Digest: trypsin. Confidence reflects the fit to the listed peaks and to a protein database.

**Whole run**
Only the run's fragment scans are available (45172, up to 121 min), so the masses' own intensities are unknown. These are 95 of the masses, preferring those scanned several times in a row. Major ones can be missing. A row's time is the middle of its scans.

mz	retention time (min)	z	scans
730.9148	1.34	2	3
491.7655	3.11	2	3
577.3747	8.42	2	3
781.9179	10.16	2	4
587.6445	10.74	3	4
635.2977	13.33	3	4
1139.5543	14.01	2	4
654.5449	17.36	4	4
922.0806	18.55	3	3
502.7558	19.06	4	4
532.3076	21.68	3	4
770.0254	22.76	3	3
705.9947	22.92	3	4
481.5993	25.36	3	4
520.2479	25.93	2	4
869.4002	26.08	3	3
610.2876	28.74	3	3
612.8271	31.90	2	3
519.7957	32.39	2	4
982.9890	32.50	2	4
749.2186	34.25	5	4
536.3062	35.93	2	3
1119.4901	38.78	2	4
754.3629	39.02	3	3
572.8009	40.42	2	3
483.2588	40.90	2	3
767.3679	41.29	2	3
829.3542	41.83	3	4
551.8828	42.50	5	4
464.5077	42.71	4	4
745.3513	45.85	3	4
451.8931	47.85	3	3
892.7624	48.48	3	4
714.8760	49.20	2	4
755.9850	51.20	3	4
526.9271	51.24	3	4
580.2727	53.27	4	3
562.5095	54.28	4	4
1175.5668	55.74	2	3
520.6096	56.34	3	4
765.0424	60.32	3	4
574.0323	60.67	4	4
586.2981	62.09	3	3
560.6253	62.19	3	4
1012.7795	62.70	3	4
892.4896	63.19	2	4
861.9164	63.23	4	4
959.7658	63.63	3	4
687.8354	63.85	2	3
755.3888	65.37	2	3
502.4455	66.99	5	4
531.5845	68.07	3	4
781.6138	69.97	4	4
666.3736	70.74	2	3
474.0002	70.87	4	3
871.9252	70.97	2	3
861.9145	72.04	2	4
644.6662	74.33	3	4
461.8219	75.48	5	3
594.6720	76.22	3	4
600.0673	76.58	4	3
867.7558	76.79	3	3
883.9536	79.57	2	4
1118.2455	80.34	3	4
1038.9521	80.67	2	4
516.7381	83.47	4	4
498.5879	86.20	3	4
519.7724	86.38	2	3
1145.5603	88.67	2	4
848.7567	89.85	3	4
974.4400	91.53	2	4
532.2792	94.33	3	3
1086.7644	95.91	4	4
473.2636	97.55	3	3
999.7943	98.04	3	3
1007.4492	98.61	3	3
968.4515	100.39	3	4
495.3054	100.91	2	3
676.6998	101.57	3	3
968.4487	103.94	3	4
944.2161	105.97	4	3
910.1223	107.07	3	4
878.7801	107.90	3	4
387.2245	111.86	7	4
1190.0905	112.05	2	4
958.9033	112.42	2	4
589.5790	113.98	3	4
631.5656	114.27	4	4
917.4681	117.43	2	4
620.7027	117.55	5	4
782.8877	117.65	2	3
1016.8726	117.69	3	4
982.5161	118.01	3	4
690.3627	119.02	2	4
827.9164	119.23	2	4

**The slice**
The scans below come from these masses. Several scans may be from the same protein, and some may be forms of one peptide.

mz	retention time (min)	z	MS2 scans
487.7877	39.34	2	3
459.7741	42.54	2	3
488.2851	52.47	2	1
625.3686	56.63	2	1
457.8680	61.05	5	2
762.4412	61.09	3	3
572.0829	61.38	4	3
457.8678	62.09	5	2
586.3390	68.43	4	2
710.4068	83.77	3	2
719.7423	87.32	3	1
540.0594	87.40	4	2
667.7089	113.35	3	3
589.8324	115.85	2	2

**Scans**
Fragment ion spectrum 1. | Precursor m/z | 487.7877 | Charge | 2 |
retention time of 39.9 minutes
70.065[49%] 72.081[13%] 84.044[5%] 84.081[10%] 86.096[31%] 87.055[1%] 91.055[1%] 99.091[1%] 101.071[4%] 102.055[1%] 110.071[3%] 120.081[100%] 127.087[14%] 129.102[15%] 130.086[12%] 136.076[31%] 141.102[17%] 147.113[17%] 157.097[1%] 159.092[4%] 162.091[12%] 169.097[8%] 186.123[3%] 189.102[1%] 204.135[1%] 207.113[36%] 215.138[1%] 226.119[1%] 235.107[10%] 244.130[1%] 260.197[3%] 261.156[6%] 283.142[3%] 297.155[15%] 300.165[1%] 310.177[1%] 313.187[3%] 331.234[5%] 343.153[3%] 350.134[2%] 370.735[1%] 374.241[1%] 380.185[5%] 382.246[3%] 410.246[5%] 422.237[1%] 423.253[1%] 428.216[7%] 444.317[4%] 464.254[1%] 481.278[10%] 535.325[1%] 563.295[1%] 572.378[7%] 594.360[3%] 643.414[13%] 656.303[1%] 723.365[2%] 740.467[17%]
Labelled peaks: 147.113 -> y1 +K | 260.197 -> y2 +L | 331.234 -> y3 +A | 444.317 -> y4 +L | 572.378 -> y5 +Q | 643.414 -> y6 +A | 740.467 -> y7 +P | 370.735 -> y7(2+) | 235.107 -> b2 +FS | 129.102 -> y1-18 | 130.086 -> y1-17 | 207.113 -> a2 | 141.102 -> int PA-28 | 169.097 -> int PA | 297.155 -> int PAQ | 313.187 -> int AQL | 481.278 -> int PAQLA | 594.360 -> int PAQLAL | 70.065 -> immonium P | 84.044 -> immonium Q-17 | 84.081 -> immonium K-17 | 86.096 -> immonium L/I | 101.071 -> immonium Q | 120.081 -> immonium F
Call: FSPAQLALK (confidence 0.99)
Protein: Fructose-bisphosphate aldolase (fba, Q9ZMQ6)

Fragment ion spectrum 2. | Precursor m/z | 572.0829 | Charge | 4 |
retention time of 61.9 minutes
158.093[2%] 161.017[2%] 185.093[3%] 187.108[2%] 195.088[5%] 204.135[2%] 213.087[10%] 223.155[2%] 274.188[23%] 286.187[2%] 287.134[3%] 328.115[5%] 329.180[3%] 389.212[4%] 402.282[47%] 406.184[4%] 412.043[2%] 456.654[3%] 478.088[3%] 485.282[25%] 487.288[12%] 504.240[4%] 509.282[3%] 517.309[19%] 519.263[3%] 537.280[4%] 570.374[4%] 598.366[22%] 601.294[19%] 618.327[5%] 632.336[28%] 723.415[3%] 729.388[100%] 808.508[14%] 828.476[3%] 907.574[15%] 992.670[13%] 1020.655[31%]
Labelled peaks: 402.282 -> y3 +VRK | 517.309 -> y4 +D | 632.336 -> y5 +D | 729.388 -> y6 +P | 485.282 -> b4 | 598.366 -> b5 +I | 808.508 -> b7 +PL | 907.574 -> b8 +V | 1020.655 -> b9 +L | 286.187 -> y2-17 | 570.374 -> a5 | 185.093 -> int PD-28 | 195.088 -> int HG | 213.087 -> int PD | 287.134 -> int GASA | 328.115 -> int PDD | 329.180 -> int LTN
Call: RLTNIPLVLHGASAIPDDVRK (confidence 0.90)
Protein: Fructose-bisphosphate aldolase (fba, Q9ZMQ6)

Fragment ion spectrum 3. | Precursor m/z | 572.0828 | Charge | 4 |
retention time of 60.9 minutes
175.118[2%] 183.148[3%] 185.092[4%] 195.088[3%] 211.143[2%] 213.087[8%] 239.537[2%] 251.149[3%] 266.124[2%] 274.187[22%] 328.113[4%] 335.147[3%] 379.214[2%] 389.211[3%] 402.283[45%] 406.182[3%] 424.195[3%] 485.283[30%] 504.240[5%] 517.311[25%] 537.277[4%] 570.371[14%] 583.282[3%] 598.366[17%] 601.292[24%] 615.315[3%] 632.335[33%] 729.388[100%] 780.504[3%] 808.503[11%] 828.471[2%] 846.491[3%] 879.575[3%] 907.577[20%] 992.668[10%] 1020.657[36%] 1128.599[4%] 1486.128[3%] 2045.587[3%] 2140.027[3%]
The same precursor as scan 2. The peaks in common include that scan's b5, b7, b8, b9, y3, y4, y5 and y6.
Labelled peaks: 402.283 -> y3 +VRK | 517.311 -> y4 +D | 632.335 -> y5 +D | 729.388 -> y6 +P | 1128.599 -> y11 | 485.283 -> b4 | 598.366 -> b5 +I | 808.503 -> b7 +PL | 907.577 -> b8 +V | 1020.657 -> b9 +L | 615.315 -> y5-17 | 570.371 -> a5 | 780.504 -> a7 | 879.575 -> a8 | 992.668 -> a9 | 183.148 -> int IP-28 | 185.092 -> int PD-28 | 195.088 -> int HG | 211.143 -> int IP | 213.087 -> int PD | 251.149 -> int LH | 266.124 -> int HGA | 328.113 -> int PDD | 583.282 -> int PDDVR
Call: RLTNIPLVLHGASAIPDDVRK (confidence 0.99)
Protein: Fructose-bisphosphate aldolase (fba, Q9ZMQ6)

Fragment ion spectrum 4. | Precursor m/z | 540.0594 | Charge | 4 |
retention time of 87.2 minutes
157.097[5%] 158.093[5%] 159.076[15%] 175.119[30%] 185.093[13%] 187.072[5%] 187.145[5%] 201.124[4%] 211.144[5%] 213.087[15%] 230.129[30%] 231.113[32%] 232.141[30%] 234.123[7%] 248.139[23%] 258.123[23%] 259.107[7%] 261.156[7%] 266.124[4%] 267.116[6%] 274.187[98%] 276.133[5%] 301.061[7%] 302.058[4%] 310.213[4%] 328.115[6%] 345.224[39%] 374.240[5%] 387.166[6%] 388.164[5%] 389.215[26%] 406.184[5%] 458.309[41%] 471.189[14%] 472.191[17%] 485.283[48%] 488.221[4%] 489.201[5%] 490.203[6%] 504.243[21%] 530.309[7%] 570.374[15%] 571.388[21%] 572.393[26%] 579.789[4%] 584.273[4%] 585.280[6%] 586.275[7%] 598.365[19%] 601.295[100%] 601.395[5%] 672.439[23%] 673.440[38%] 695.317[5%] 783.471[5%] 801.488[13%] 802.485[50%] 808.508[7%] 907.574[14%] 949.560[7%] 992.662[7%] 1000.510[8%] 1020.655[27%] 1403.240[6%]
Relative to scan 3, this peptide measures about 128.09 Da lighter. The peaks in common include that scan's b4, b5, b7, b8 and b9. Moved by the same mass: that scan's y3 to 274.187 (y2 here), y4 to 389.215 (y3 here), y5 to 504.243 (y4 here), y6 to 601.295 (y5 here), y11 to 1000.510 (y10 here).
Labelled peaks: 175.119 -> y1 +R | 274.187 -> y2 +V | 389.215 -> y3 +D | 504.243 -> y4 +D | 601.295 -> y5 +P | 1000.510 -> y10 | 485.283 -> b4 | 598.365 -> b5 +I | 808.508 -> b7 +PL | 907.574 -> b8 +V | 1020.655 -> b9 +L | 158.093 -> y1-17 | 584.273 -> y5-17 | 570.374 -> a5 | 992.662 -> a9 | 266.124 -> int HGA | 310.213 -> int PLV | 328.115 -> int PDD
Call: RLTNIPLVLHGASAIPDDVR (confidence 0.99)
Protein: Fructose-bisphosphate aldolase (fba, Q9ZMQ6)
Probably mixed in: QFETLILGR [z=2] - 232.141 -> y2 | 276.133 -> b2 | 345.224 -> y3 | 458.309 -> y4 | 672.439 -> y6 | 801.488 -> y7

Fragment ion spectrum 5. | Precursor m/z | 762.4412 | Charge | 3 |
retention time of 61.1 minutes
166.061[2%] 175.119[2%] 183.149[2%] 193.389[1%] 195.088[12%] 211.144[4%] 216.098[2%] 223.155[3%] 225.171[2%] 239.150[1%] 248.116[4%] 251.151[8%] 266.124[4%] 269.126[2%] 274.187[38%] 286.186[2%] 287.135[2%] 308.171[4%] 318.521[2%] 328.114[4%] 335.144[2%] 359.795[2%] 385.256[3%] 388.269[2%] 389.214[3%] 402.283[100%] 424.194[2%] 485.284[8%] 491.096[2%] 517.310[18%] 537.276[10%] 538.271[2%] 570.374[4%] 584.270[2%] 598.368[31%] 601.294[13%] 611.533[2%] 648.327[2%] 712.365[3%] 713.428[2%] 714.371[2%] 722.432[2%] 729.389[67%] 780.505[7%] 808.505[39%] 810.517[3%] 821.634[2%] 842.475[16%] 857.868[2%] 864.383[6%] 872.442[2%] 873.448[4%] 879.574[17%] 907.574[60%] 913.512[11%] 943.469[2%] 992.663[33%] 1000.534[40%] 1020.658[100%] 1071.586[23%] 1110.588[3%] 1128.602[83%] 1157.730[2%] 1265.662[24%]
Same neutral mass as scan 3, at another charge and at about the same time. The peaks in common include that scan's b5, b7, b8, b9, y3, y4, y6 and y11.
Labelled peaks: 402.283 -> y3 +VRK | 517.310 -> y4 +D | 729.389 -> y6 +PD | 842.475 -> y7 +I | 913.512 -> y8 +A | 1071.586 -> y10 +AS | 1128.602 -> y11 +G | 1265.662 -> y12 +H | 485.284 -> b4 | 598.368 -> b5 +I | 808.505 -> b7 +PL | 907.574 -> b8 +V | 1020.658 -> b9 +L | 722.432 -> b14(2+) | 286.186 -> y2-17 | 385.256 -> y3-17 | 712.365 -> y6-17 | 1110.588 -> y11-18 | 713.428 -> b14-18(2+) | 570.374 -> a5 | 780.505 -> a7 | 879.574 -> a8 | 992.663 -> a9 | 183.149 -> int IP-28 | 195.088 -> int HG | 211.144 -> int IP | 216.098 -> int TN | 223.155 -> int LH-28 | 251.151 -> int LH | 266.124 -> int HGA | 287.135 -> int GASA | 308.171 -> int LHG | 328.114 -> int PDD
Call: RLTNIPLVLHGASAIPDDVRK (confidence 0.99)
Protein: Fructose-bisphosphate aldolase (fba, Q9ZMQ6)

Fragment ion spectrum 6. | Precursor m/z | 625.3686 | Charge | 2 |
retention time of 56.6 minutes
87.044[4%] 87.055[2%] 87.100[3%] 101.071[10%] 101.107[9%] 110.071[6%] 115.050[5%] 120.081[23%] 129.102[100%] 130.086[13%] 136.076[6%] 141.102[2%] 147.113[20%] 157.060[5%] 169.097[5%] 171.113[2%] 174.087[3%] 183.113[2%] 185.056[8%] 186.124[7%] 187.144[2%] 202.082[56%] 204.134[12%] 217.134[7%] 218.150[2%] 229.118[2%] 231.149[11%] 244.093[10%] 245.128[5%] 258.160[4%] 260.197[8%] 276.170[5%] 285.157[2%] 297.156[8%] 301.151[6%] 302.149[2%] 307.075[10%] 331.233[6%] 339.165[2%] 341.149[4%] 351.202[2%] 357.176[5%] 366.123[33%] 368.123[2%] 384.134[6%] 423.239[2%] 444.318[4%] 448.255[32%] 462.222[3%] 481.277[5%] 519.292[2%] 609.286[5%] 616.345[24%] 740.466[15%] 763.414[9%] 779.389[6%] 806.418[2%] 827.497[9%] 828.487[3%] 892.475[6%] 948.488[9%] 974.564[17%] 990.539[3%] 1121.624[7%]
Against scan 1, this peptide measures about 275.16 Da heavier. The peaks in common include scan 1's y1, y2, y3, y4 and y7.
Labelled peaks: 147.113 -> y1 +K | 260.197 -> y2 +L | 331.233 -> y3 +A | 444.318 -> y4 +L | 740.466 -> y7 +PAQ | 827.497 -> y8 +S | 974.564 -> y9 +F | 1121.624 -> y10 +F | 276.170 -> b2 +KF | 423.239 -> b3 +F | 806.418 -> b7 | 990.539 -> b9 +LA | 129.102 -> y1-18 | 130.086 -> y1-17 | 258.160 -> b2-18 | 101.107 -> a1 | 297.156 -> int PAQ | 481.277 -> int PAQLA | 101.071 -> immonium Q | 120.081 -> immonium F
Call: KFFSPAQLALK (confidence 0.99)
Protein: Fructose-bisphosphate aldolase (fba, Q9ZMQ6)

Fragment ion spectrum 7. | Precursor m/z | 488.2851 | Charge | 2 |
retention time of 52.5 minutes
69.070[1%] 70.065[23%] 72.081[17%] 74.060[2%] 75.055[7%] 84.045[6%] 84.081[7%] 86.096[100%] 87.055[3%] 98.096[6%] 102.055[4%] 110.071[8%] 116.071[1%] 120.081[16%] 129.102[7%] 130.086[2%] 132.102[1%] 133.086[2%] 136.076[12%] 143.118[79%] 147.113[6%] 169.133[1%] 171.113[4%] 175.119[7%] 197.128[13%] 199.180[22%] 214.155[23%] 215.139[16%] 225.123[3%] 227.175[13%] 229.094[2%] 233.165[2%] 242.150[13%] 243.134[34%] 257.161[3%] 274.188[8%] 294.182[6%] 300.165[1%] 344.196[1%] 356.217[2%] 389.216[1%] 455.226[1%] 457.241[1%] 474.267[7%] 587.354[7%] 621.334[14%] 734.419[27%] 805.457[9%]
Labelled peaks: 175.119 -> y1 +R | 274.188 -> y2 +V | 474.267 -> y4 +AE | 587.354 -> y5 +I | 294.182 -> y5(2+) | 734.419 -> y6 +F | 805.457 -> y7 +A | 171.113 -> b1 +(cam)-I | 242.150 -> b2 +A | 389.216 -> b3 +F | 257.161 -> y2-17 | 457.241 -> y4-17 | 143.118 -> a1 | 214.155 -> a2 | 72.081 -> immonium V | 84.045 -> immonium E-18 | 86.096 -> immonium L/I | 102.055 -> immonium E | 120.081 -> immonium F
Call: (cam)-IAFIAEVR (confidence 0.85); else something else (confidence 0.15)
Protein: Fructose-bisphosphate aldolase (fba, Q9ZMQ6)

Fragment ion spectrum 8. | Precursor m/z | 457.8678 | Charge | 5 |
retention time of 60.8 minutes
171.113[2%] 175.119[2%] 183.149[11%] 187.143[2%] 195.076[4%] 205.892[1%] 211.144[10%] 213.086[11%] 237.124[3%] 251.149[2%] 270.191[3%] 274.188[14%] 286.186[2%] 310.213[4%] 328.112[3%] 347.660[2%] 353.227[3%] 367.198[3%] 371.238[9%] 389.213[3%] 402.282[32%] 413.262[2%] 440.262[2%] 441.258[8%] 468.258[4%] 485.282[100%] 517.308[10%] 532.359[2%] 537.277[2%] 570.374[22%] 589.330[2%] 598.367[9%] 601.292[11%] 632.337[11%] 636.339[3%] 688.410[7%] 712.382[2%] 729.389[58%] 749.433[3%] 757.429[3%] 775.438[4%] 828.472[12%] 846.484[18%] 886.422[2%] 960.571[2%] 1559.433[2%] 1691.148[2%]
Same neutral mass as scan 2, at another charge. Shared peaks include scan 2's b4, b5, y3, y4, y5 and y6.
Labelled peaks: 402.282 -> y3 +VRK | 517.308 -> y4 +D | 632.337 -> y5 +D | 729.389 -> y6 +P | 270.191 -> b2 +RL | 371.238 -> b3 +T | 485.282 -> b4 +N | 598.367 -> b5 +I | 286.186 -> y2-17 | 353.227 -> b3-18 | 468.258 -> b4-17 | 570.374 -> a5 | 183.149 -> int IP-28 | 211.144 -> int IP | 213.086 -> int PD | 251.149 -> int LH | 310.213 -> int PLV | 328.112 -> int PDD
Call: RLTNIPLVLHGASAIPDDVRK (confidence 0.90)
Protein: Fructose-bisphosphate aldolase (fba, Q9ZMQ6)

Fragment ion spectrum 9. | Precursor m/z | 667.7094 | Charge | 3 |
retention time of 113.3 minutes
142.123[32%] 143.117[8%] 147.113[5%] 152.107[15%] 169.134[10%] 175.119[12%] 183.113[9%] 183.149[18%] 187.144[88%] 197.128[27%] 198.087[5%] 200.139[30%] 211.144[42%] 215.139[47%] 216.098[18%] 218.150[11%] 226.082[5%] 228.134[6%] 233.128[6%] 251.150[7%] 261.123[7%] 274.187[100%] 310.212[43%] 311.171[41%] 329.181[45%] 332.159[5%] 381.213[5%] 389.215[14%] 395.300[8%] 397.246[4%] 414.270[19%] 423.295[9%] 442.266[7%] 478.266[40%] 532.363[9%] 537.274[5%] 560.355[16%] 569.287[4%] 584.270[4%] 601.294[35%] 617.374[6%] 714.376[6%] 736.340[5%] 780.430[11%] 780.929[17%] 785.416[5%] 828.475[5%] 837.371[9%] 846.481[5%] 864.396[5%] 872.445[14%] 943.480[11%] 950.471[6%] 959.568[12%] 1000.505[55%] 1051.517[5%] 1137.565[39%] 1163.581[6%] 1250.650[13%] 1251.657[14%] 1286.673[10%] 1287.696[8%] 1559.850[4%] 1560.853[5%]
Against scan 4, this peptide measures about 156.10 Da lighter. Recurring here: scan 4's y1, y2, y3, y5 and y10. Moved by the same mass: scan 4's b4 to 329.181 (b3 here), b5 to 442.266 (b4 here).
Labelled peaks: 175.119 -> y1 +R | 274.187 -> y2 +V | 389.215 -> y3 +D | 601.294 -> y5 +PD | 714.376 -> y6 +I | 785.416 -> y7 +A | 872.445 -> y8 +S | 943.480 -> y9 +A | 1000.505 -> y10 +G | 1137.565 -> y11 +H | 569.287 -> y11(2+) | 1250.650 -> y12 +L | 1559.850 -> y15 +PLV | 780.430 -> y15(2+) | 215.139 -> b2 +LT | 329.181 -> b3 +N | 442.266 -> b4 +I | 584.270 -> y5-17 | 197.128 -> b2-18 | 311.171 -> b3-18 | 187.144 -> a2 | 414.270 -> a4 | 183.149 -> int IP-28 | 198.087 -> int TN-18 | 200.139 -> int NI-28 | 211.144 -> int IP | 216.098 -> int TN | 228.134 -> int NI | 251.150 -> int LH | 310.212 -> int PLV | 423.295 -> int IPLV | 560.355 -> int PLVLH | 617.374 -> int PLVLHG | 780.929 -> y15(2+)+i | 1251.657 -> y12+i | 1560.853 -> y15+i
Call: LTNIPLVLHGASAIPDDVR (confidence 0.99)
Protein: Fructose-bisphosphate aldolase (fba, Q9ZMQ6)

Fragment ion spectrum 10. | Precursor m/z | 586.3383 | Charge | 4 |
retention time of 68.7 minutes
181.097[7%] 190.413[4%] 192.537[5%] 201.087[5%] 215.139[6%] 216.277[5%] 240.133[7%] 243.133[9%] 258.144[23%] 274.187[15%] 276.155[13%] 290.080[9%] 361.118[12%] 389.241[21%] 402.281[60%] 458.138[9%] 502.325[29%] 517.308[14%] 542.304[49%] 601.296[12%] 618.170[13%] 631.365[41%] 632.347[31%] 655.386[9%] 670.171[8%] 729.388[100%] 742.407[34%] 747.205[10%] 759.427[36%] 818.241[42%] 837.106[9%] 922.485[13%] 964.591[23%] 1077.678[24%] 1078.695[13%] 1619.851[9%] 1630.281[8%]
Labelled peaks: 402.281 -> y3 +VRK | 517.308 -> y4 +D | 729.388 -> y6 +PD | 542.304 -> b4 | 655.386 -> b5 +I | 964.591 -> b8 +PLV | 1077.678 -> b9 +L | 215.139 -> int LT
Call: (cam)-RLTNIPLVLHGASAIPDDVRK (confidence 0.35); else something else (confidence 0.65)
Protein: Fructose-bisphosphate aldolase (fba, Q9ZMQ6), if the peptide is right

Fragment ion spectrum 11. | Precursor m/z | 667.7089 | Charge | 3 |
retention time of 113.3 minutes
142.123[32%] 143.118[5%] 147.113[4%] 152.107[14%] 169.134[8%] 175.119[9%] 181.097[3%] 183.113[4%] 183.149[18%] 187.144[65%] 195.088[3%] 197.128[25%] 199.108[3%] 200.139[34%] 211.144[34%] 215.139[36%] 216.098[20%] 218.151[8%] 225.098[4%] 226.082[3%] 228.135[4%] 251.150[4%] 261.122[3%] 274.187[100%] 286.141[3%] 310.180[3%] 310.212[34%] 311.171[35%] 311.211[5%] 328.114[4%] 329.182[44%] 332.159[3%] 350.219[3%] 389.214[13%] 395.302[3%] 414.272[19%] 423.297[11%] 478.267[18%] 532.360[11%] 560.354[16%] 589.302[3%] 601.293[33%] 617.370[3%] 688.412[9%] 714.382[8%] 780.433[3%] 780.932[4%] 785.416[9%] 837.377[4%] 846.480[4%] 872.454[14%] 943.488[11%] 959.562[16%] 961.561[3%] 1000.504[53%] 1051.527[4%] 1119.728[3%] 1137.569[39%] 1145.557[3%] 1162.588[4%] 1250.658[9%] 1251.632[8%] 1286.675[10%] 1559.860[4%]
The same precursor as scan 9 and at about the same time. Recurring here: scan 9's y7, y8, y9, y10, y11, y12, y15 and y15(2+).
Labelled peaks: 175.119 -> y1 +R | 274.187 -> y2 +V | 389.214 -> y3 +D | 601.293 -> y5 +PD | 714.382 -> y6 +I | 785.416 -> y7 +A | 872.454 -> y8 +S | 943.488 -> y9 +A | 1000.504 -> y10 +G | 1137.569 -> y11 +H | 1250.658 -> y12 +L | 1559.860 -> y15 +PLV | 780.433 -> y15(2+) | 215.139 -> b2 +LT | 329.182 -> b3 +N | 197.128 -> b2-18 | 311.171 -> b3-18 | 187.144 -> a2 | 183.149 -> int IP-28 | 195.088 -> int HG | 200.139 -> int NI-28 | 211.144 -> int IP | 216.098 -> int TN | 228.135 -> int NI | 251.150 -> int LH | 310.212 -> int PLV | 328.114 -> int PDD | 350.219 -> int VLH | 423.297 -> int IPLV | 560.354 -> int PLVLH | 780.932 -> y15(2+)+i
Call: LTNIPLVLHGASAIPDDVR (confidence 0.99)
Protein: Fructose-bisphosphate aldolase (fba, Q9ZMQ6)

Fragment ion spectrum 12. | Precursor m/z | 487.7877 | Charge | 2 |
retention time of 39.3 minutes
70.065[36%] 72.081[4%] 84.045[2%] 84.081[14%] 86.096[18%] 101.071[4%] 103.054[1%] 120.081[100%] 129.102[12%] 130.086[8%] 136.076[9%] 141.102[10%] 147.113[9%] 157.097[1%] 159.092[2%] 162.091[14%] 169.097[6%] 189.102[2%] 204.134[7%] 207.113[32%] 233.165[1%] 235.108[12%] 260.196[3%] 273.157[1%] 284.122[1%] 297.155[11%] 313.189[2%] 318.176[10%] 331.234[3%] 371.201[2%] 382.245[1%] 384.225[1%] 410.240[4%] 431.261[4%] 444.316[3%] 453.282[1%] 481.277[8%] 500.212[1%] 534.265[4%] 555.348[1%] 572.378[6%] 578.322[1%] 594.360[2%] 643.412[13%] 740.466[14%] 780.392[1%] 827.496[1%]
Same precursor as scan 1. Shared peaks include that scan's b2, y1, y2, y3, y4, y5, y6 and y7.
Labelled peaks: 147.113 -> y1 +K | 260.196 -> y2 +L | 331.234 -> y3 +A | 444.316 -> y4 +L | 572.378 -> y5 +Q | 643.412 -> y6 +A | 740.466 -> y7 +P | 827.496 -> y8 +S | 235.108 -> b2 +FS | 129.102 -> y1-18 | 130.086 -> y1-17 | 555.348 -> y5-17 | 207.113 -> a2 | 141.102 -> int PA-28 | 169.097 -> int PA | 297.155 -> int PAQ | 313.189 -> int AQL | 384.225 -> int AQLA | 410.240 -> int PAQL | 481.277 -> int PAQLA | 594.360 -> int PAQLAL | 70.065 -> immonium P | 84.045 -> immonium Q-17 | 84.081 -> immonium K-17 | 86.096 -> immonium L/I | 101.071 -> immonium Q | 120.081 -> immonium F
Call: FSPAQLALK (confidence 0.99)
Protein: Fructose-bisphosphate aldolase (fba, Q9ZMQ6)

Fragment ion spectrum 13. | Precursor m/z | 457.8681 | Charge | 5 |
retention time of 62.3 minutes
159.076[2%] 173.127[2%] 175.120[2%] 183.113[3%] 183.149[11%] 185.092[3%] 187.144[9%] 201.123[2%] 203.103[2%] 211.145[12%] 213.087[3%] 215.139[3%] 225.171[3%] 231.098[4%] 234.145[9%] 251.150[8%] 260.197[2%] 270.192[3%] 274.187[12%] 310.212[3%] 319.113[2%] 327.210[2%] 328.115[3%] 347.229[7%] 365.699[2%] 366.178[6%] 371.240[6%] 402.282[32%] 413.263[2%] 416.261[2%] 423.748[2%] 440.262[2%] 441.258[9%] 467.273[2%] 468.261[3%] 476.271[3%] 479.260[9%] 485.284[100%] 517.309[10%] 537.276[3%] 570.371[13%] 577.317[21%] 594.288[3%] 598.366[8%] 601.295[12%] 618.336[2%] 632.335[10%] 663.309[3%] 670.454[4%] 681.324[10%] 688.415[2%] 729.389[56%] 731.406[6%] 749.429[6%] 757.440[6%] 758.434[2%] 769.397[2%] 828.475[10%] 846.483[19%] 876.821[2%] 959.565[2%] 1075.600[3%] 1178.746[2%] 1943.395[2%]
Same precursor as scan 8, but 2 min later. Shared peaks include scan 8's b2, b3, b4, b5, y3, y4, y5 and y6.
Labelled peaks: 402.282 -> y3 +VRK | 517.309 -> y4 +D | 632.335 -> y5 +D | 729.389 -> y6 +P | 270.192 -> b2 +RL | 371.240 -> b3 +T | 485.284 -> b4 +N | 598.366 -> b5 +I | 467.273 -> b4-18 | 468.261 -> b4-17 | 570.371 -> a5 | 159.076 -> int AS | 183.149 -> int IP-28 | 185.092 -> int PD-28 | 187.144 -> int LT-28 | 211.145 -> int IP | 213.087 -> int PD | 215.139 -> int LT | 251.150 -> int LH | 310.212 -> int PLV | 328.115 -> int PDD
Call: RLTNIPLVLHGASAIPDDVRK (confidence 0.90)
Protein: Fructose-bisphosphate aldolase (fba, Q9ZMQ6)

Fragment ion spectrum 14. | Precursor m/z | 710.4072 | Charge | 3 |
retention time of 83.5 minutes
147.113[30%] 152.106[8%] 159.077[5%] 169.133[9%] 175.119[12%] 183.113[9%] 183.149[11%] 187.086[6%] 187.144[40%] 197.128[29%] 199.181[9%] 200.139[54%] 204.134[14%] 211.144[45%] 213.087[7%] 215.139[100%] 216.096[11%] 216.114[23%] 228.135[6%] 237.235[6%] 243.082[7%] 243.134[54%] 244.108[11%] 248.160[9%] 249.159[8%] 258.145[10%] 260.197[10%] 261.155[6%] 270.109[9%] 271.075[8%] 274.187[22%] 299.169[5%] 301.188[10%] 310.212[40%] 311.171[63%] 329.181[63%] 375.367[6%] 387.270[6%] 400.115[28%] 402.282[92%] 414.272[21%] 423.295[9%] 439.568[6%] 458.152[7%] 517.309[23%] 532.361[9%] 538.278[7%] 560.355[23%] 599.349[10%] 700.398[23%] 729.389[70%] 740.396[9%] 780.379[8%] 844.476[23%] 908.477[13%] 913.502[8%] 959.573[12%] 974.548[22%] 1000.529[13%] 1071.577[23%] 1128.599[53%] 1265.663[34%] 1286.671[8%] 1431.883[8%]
Compared with scan 9, the neutral mass is about 128.09 Da heavier. Shared peaks include scan 9's b2 and b3. Shifted by that mass: that scan's y2 to 402.282 (y3 here), y3 to 517.309 (y4 here), y5 to 729.389 (y6 here), y7 to 913.502 (y8 here), y9 to 1071.577 (y10 here).
Labelled peaks: 147.113 -> y1 +K | 402.282 -> y3 +VR | 517.309 -> y4 +D | 729.389 -> y6 +PD | 913.502 -> y8 +AI | 1071.577 -> y10 +AS | 1128.599 -> y11 +G | 1265.663 -> y12 +H | 844.476 -> y16(2+) | 215.139 -> b2 +LT | 329.181 -> b3 +N | 197.128 -> b2-18 | 311.171 -> b3-18 | 187.144 -> a2 | 301.188 -> a3 | 159.077 -> int AS | 183.149 -> int IP-28 | 200.139 -> int NI-28 | 211.144 -> int IP | 213.087 -> int PD | 216.096 -> int TN | 228.135 -> int NI | 310.212 -> int PLV | 423.295 -> int IPLV | 560.355 -> int PLVLH
Call: LTNIPLVLHGASAIPDDVRK (confidence 0.99)
Protein: Fructose-bisphosphate aldolase (fba, Q9ZMQ6)

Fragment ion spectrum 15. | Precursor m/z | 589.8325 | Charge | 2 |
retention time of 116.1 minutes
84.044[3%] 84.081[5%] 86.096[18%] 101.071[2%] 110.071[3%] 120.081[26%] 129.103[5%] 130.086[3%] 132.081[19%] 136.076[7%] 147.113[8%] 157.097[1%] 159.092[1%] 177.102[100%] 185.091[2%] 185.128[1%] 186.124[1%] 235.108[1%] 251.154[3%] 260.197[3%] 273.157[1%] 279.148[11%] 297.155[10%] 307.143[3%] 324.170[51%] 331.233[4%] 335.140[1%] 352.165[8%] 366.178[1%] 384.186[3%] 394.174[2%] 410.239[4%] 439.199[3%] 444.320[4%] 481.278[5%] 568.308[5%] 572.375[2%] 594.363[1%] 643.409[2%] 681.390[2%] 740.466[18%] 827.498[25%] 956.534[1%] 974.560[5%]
Compared with scan 6, the neutral mass is about 71.07 Da lighter. The peaks in common include scan 6's y1, y2, y3, y4, y7, y8 and y9. Moved by the same mass: that scan's b3 to 352.165 (b2 here).
Labelled peaks: 147.113 -> y1 +K | 260.197 -> y2 +L | 331.233 -> y3 +A | 444.320 -> y4 +L | 572.375 -> y5 +Q | 643.409 -> y6 +A | 740.466 -> y7 +P | 827.498 -> y8 +S | 974.560 -> y9 +F | 352.165 -> b2 +(cam)-FF | 439.199 -> b3 +S | 129.103 -> y1-18 | 130.086 -> y1-17 | 177.102 -> a1 | 324.170 -> a2 | 157.097 -> int SP-28 | 185.091 -> int SP | 185.128 -> int LA | 235.108 -> int FS | 297.155 -> int PAQ | 384.186 -> int SPAQ | 410.239 -> int PAQL | 481.278 -> int PAQLA | 594.363 -> int PAQLAL | 84.044 -> immonium Q-17 | 84.081 -> immonium K-17 | 86.096 -> immonium L/I | 101.071 -> immonium Q | 120.081 -> immonium F
Call: (cam)-FFSPAQLALK (confidence 0.85); else something else (confidence 0.15)
Protein: Fructose-bisphosphate aldolase (fba, Q9ZMQ6)

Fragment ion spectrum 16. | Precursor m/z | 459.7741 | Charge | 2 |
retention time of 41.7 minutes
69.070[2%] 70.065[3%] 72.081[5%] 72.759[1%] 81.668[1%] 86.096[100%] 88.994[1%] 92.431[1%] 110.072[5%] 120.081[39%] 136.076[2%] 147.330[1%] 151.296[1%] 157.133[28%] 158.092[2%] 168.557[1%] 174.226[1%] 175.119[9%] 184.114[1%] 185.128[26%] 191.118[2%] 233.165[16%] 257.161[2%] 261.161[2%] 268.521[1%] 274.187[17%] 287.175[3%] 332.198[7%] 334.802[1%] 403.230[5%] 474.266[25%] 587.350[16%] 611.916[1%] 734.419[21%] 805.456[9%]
Relative to scan 7, the neutral mass is about 57.02 Da lighter. The peaks in common include that scan's y1, y2, y4, y5, y6 and y7. Moved by the same mass: scan 7's b2 to 185.128, b3 to 332.198.
Labelled peaks: 175.119 -> y1 +R | 274.187 -> y2 +V | 403.230 -> y3 +E | 474.266 -> y4 +A | 587.350 -> y5 +I | 734.419 -> y6 +F | 805.456 -> y7 +A | 185.128 -> b2 +IA | 332.198 -> b3 +F | 158.092 -> y1-17 | 257.161 -> y2-17 | 157.133 -> a2 | 233.165 -> int FI-28 | 261.161 -> int FI | 72.081 -> immonium V | 86.096 -> immonium L/I | 120.081 -> immonium F
Call: IAFIAEVR (confidence 0.99)
Protein: Fructose-bisphosphate aldolase (fba, Q9ZMQ6)

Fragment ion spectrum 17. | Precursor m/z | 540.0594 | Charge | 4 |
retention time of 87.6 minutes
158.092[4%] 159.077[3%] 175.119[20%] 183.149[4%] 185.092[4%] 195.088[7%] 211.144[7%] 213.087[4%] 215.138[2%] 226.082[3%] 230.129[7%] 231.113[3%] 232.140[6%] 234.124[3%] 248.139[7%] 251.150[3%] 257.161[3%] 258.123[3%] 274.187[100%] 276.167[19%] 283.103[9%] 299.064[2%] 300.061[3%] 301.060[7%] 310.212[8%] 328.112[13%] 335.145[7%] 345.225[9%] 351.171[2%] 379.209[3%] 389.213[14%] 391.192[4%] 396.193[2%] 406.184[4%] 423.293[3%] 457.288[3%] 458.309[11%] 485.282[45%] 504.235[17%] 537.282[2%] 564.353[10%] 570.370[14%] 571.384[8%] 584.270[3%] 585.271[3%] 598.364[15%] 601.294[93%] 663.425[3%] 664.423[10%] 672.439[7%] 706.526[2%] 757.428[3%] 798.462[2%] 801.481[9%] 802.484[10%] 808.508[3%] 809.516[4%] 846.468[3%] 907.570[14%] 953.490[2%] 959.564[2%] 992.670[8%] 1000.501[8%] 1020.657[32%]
Same precursor as scan 4 and at about the same time. Shared peaks include scan 4's b8, b9, y1, y2, y3, y4, y5 and y10.
Labelled peaks: 175.119 -> y1 +R | 274.187 -> y2 +V | 389.213 -> y3 +D | 504.235 -> y4 +D | 601.294 -> y5 +P | 1000.501 -> y10 | 485.282 -> b4 | 598.364 -> b5 +I | 808.508 -> b7 +PL | 907.570 -> b8 +V | 1020.657 -> b9 +L | 158.092 -> y1-17 | 257.161 -> y2-17 | 584.270 -> y5-17 | 457.288 -> a4 | 570.370 -> a5 | 159.077 -> int AS | 183.149 -> int IP-28 | 185.092 -> int PD-28 | 195.088 -> int HG | 211.144 -> int IP | 213.087 -> int PD | 215.138 -> int LT | 251.150 -> int LH | 310.212 -> int PLV | 328.112 -> int PDD | 379.209 -> int LHGA | 423.293 -> int IPLV
Call: RLTNIPLVLHGASAIPDDVR (confidence 0.99)
Protein: Fructose-bisphosphate aldolase (fba, Q9ZMQ6)
Probably mixed in: QFETLILGR [z=2] - 232.140 -> y2 | 345.225 -> y3 | 458.309 -> y4 | 672.439 -> y6 | 801.481 -> y7

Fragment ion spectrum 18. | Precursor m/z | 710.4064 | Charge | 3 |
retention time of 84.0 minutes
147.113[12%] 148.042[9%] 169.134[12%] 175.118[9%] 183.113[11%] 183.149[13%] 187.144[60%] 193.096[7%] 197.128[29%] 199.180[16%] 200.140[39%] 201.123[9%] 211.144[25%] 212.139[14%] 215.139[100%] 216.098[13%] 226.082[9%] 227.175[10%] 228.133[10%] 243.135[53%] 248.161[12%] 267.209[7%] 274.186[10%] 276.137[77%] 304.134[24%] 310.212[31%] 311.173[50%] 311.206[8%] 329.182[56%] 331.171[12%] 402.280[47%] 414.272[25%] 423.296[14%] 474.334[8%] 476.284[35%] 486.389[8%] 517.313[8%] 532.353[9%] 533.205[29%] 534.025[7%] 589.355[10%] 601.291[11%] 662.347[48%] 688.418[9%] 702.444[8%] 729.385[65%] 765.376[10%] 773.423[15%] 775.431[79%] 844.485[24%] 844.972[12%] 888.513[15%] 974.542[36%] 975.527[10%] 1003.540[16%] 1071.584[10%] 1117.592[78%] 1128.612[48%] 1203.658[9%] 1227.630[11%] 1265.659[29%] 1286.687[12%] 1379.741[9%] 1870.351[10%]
Same precursor as scan 14. Shared peaks include scan 14's y1, y3, y4, y6, y10, y11, y12 and y16(2+).
Labelled peaks: 147.113 -> y1 +K | 402.280 -> y3 +VR | 517.313 -> y4 +D | 729.385 -> y6 +PD | 1071.584 -> y10 | 1128.612 -> y11 +G | 1265.659 -> y12 +H | 844.485 -> y16(2+) | 215.139 -> b2 +LT | 329.182 -> b3 +N | 197.128 -> b2-18 | 311.173 -> b3-18 | 187.144 -> a2 | 216.098 -> int GAS | 310.212 -> int PLV | 423.296 -> int IPLV
Call: LTNIPLVLHGASAIPDDVRK (confidence 0.99)
Protein: Fructose-bisphosphate aldolase (fba, Q9ZMQ6)

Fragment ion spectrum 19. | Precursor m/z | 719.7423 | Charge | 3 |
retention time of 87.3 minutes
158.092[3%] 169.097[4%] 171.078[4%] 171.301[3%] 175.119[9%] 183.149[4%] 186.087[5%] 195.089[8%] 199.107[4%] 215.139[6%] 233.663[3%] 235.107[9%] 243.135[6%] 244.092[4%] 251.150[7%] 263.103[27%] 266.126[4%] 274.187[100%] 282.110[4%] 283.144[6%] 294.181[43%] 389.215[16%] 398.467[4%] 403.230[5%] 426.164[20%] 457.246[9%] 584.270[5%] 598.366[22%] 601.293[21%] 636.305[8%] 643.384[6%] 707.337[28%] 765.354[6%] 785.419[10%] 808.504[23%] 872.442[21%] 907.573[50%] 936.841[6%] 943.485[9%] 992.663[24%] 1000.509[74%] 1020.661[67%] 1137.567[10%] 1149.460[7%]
Same neutral mass as scan 4, at another charge and at about the same time. The peaks in common include that scan's b7, b8, b9, y1, y2, y3, y5 and y10.
Labelled peaks: 175.119 -> y1 +R | 274.187 -> y2 +V | 389.215 -> y3 +D | 601.293 -> y5 +PD | 785.419 -> y7 +AI | 872.442 -> y8 +S | 943.485 -> y9 +A | 1000.509 -> y10 +G | 1137.567 -> y11 +H | 598.366 -> b5 | 808.504 -> b7 +PL | 907.573 -> b8 +V | 1020.661 -> b9 +L | 643.384 -> b12(2+) +HGA | 158.092 -> y1-17 | 584.270 -> y5-17 | 992.663 -> a9 | 195.089 -> int HG | 215.139 -> int LT | 251.150 -> int LH | 266.126 -> int HGA
Call: RLTNIPLVLHGASAIPDDVR (confidence 0.99)
Protein: Fructose-bisphosphate aldolase (fba, Q9ZMQ6)

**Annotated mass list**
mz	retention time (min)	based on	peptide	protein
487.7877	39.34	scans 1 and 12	FSPAQLALK	fba
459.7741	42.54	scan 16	IAFIAEVR	fba
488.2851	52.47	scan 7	(cam)-IAFIAEVR	fba
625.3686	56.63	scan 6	KFFSPAQLALK	fba
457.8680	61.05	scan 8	RLTNIPLVLHGASAIPDDVRK	fba
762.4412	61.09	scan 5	RLTNIPLVLHGASAIPDDVRK	fba
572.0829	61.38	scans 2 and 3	RLTNIPLVLHGASAIPDDVRK	fba
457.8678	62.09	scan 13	RLTNIPLVLHGASAIPDDVRK	fba
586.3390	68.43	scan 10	(cam)-RLTNIPLVLHGASAIPDDVRK (only a guess)	fba, if the peptide is right
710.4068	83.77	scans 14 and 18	LTNIPLVLHGASAIPDDVRK	fba
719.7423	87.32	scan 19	RLTNIPLVLHGASAIPDDVR	fba
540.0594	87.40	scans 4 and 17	RLTNIPLVLHGASAIPDDVR	fba
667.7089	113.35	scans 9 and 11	LTNIPLVLHGASAIPDDVR	fba
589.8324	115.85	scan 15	(cam)-FFSPAQLALK	fba

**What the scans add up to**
- Scans 1, 2, 3, 4, 5, 6, 7, 8, 9, 11, 12, 13, 14, 15, 16, 17, 18 and 19: 8 peptides of Fructose-bisphosphate aldolase (fba, Q9ZMQ6). These scans cover residues 201-221, 260-267 and 281-291 of its 307 residues. Scan 10 may belong here too.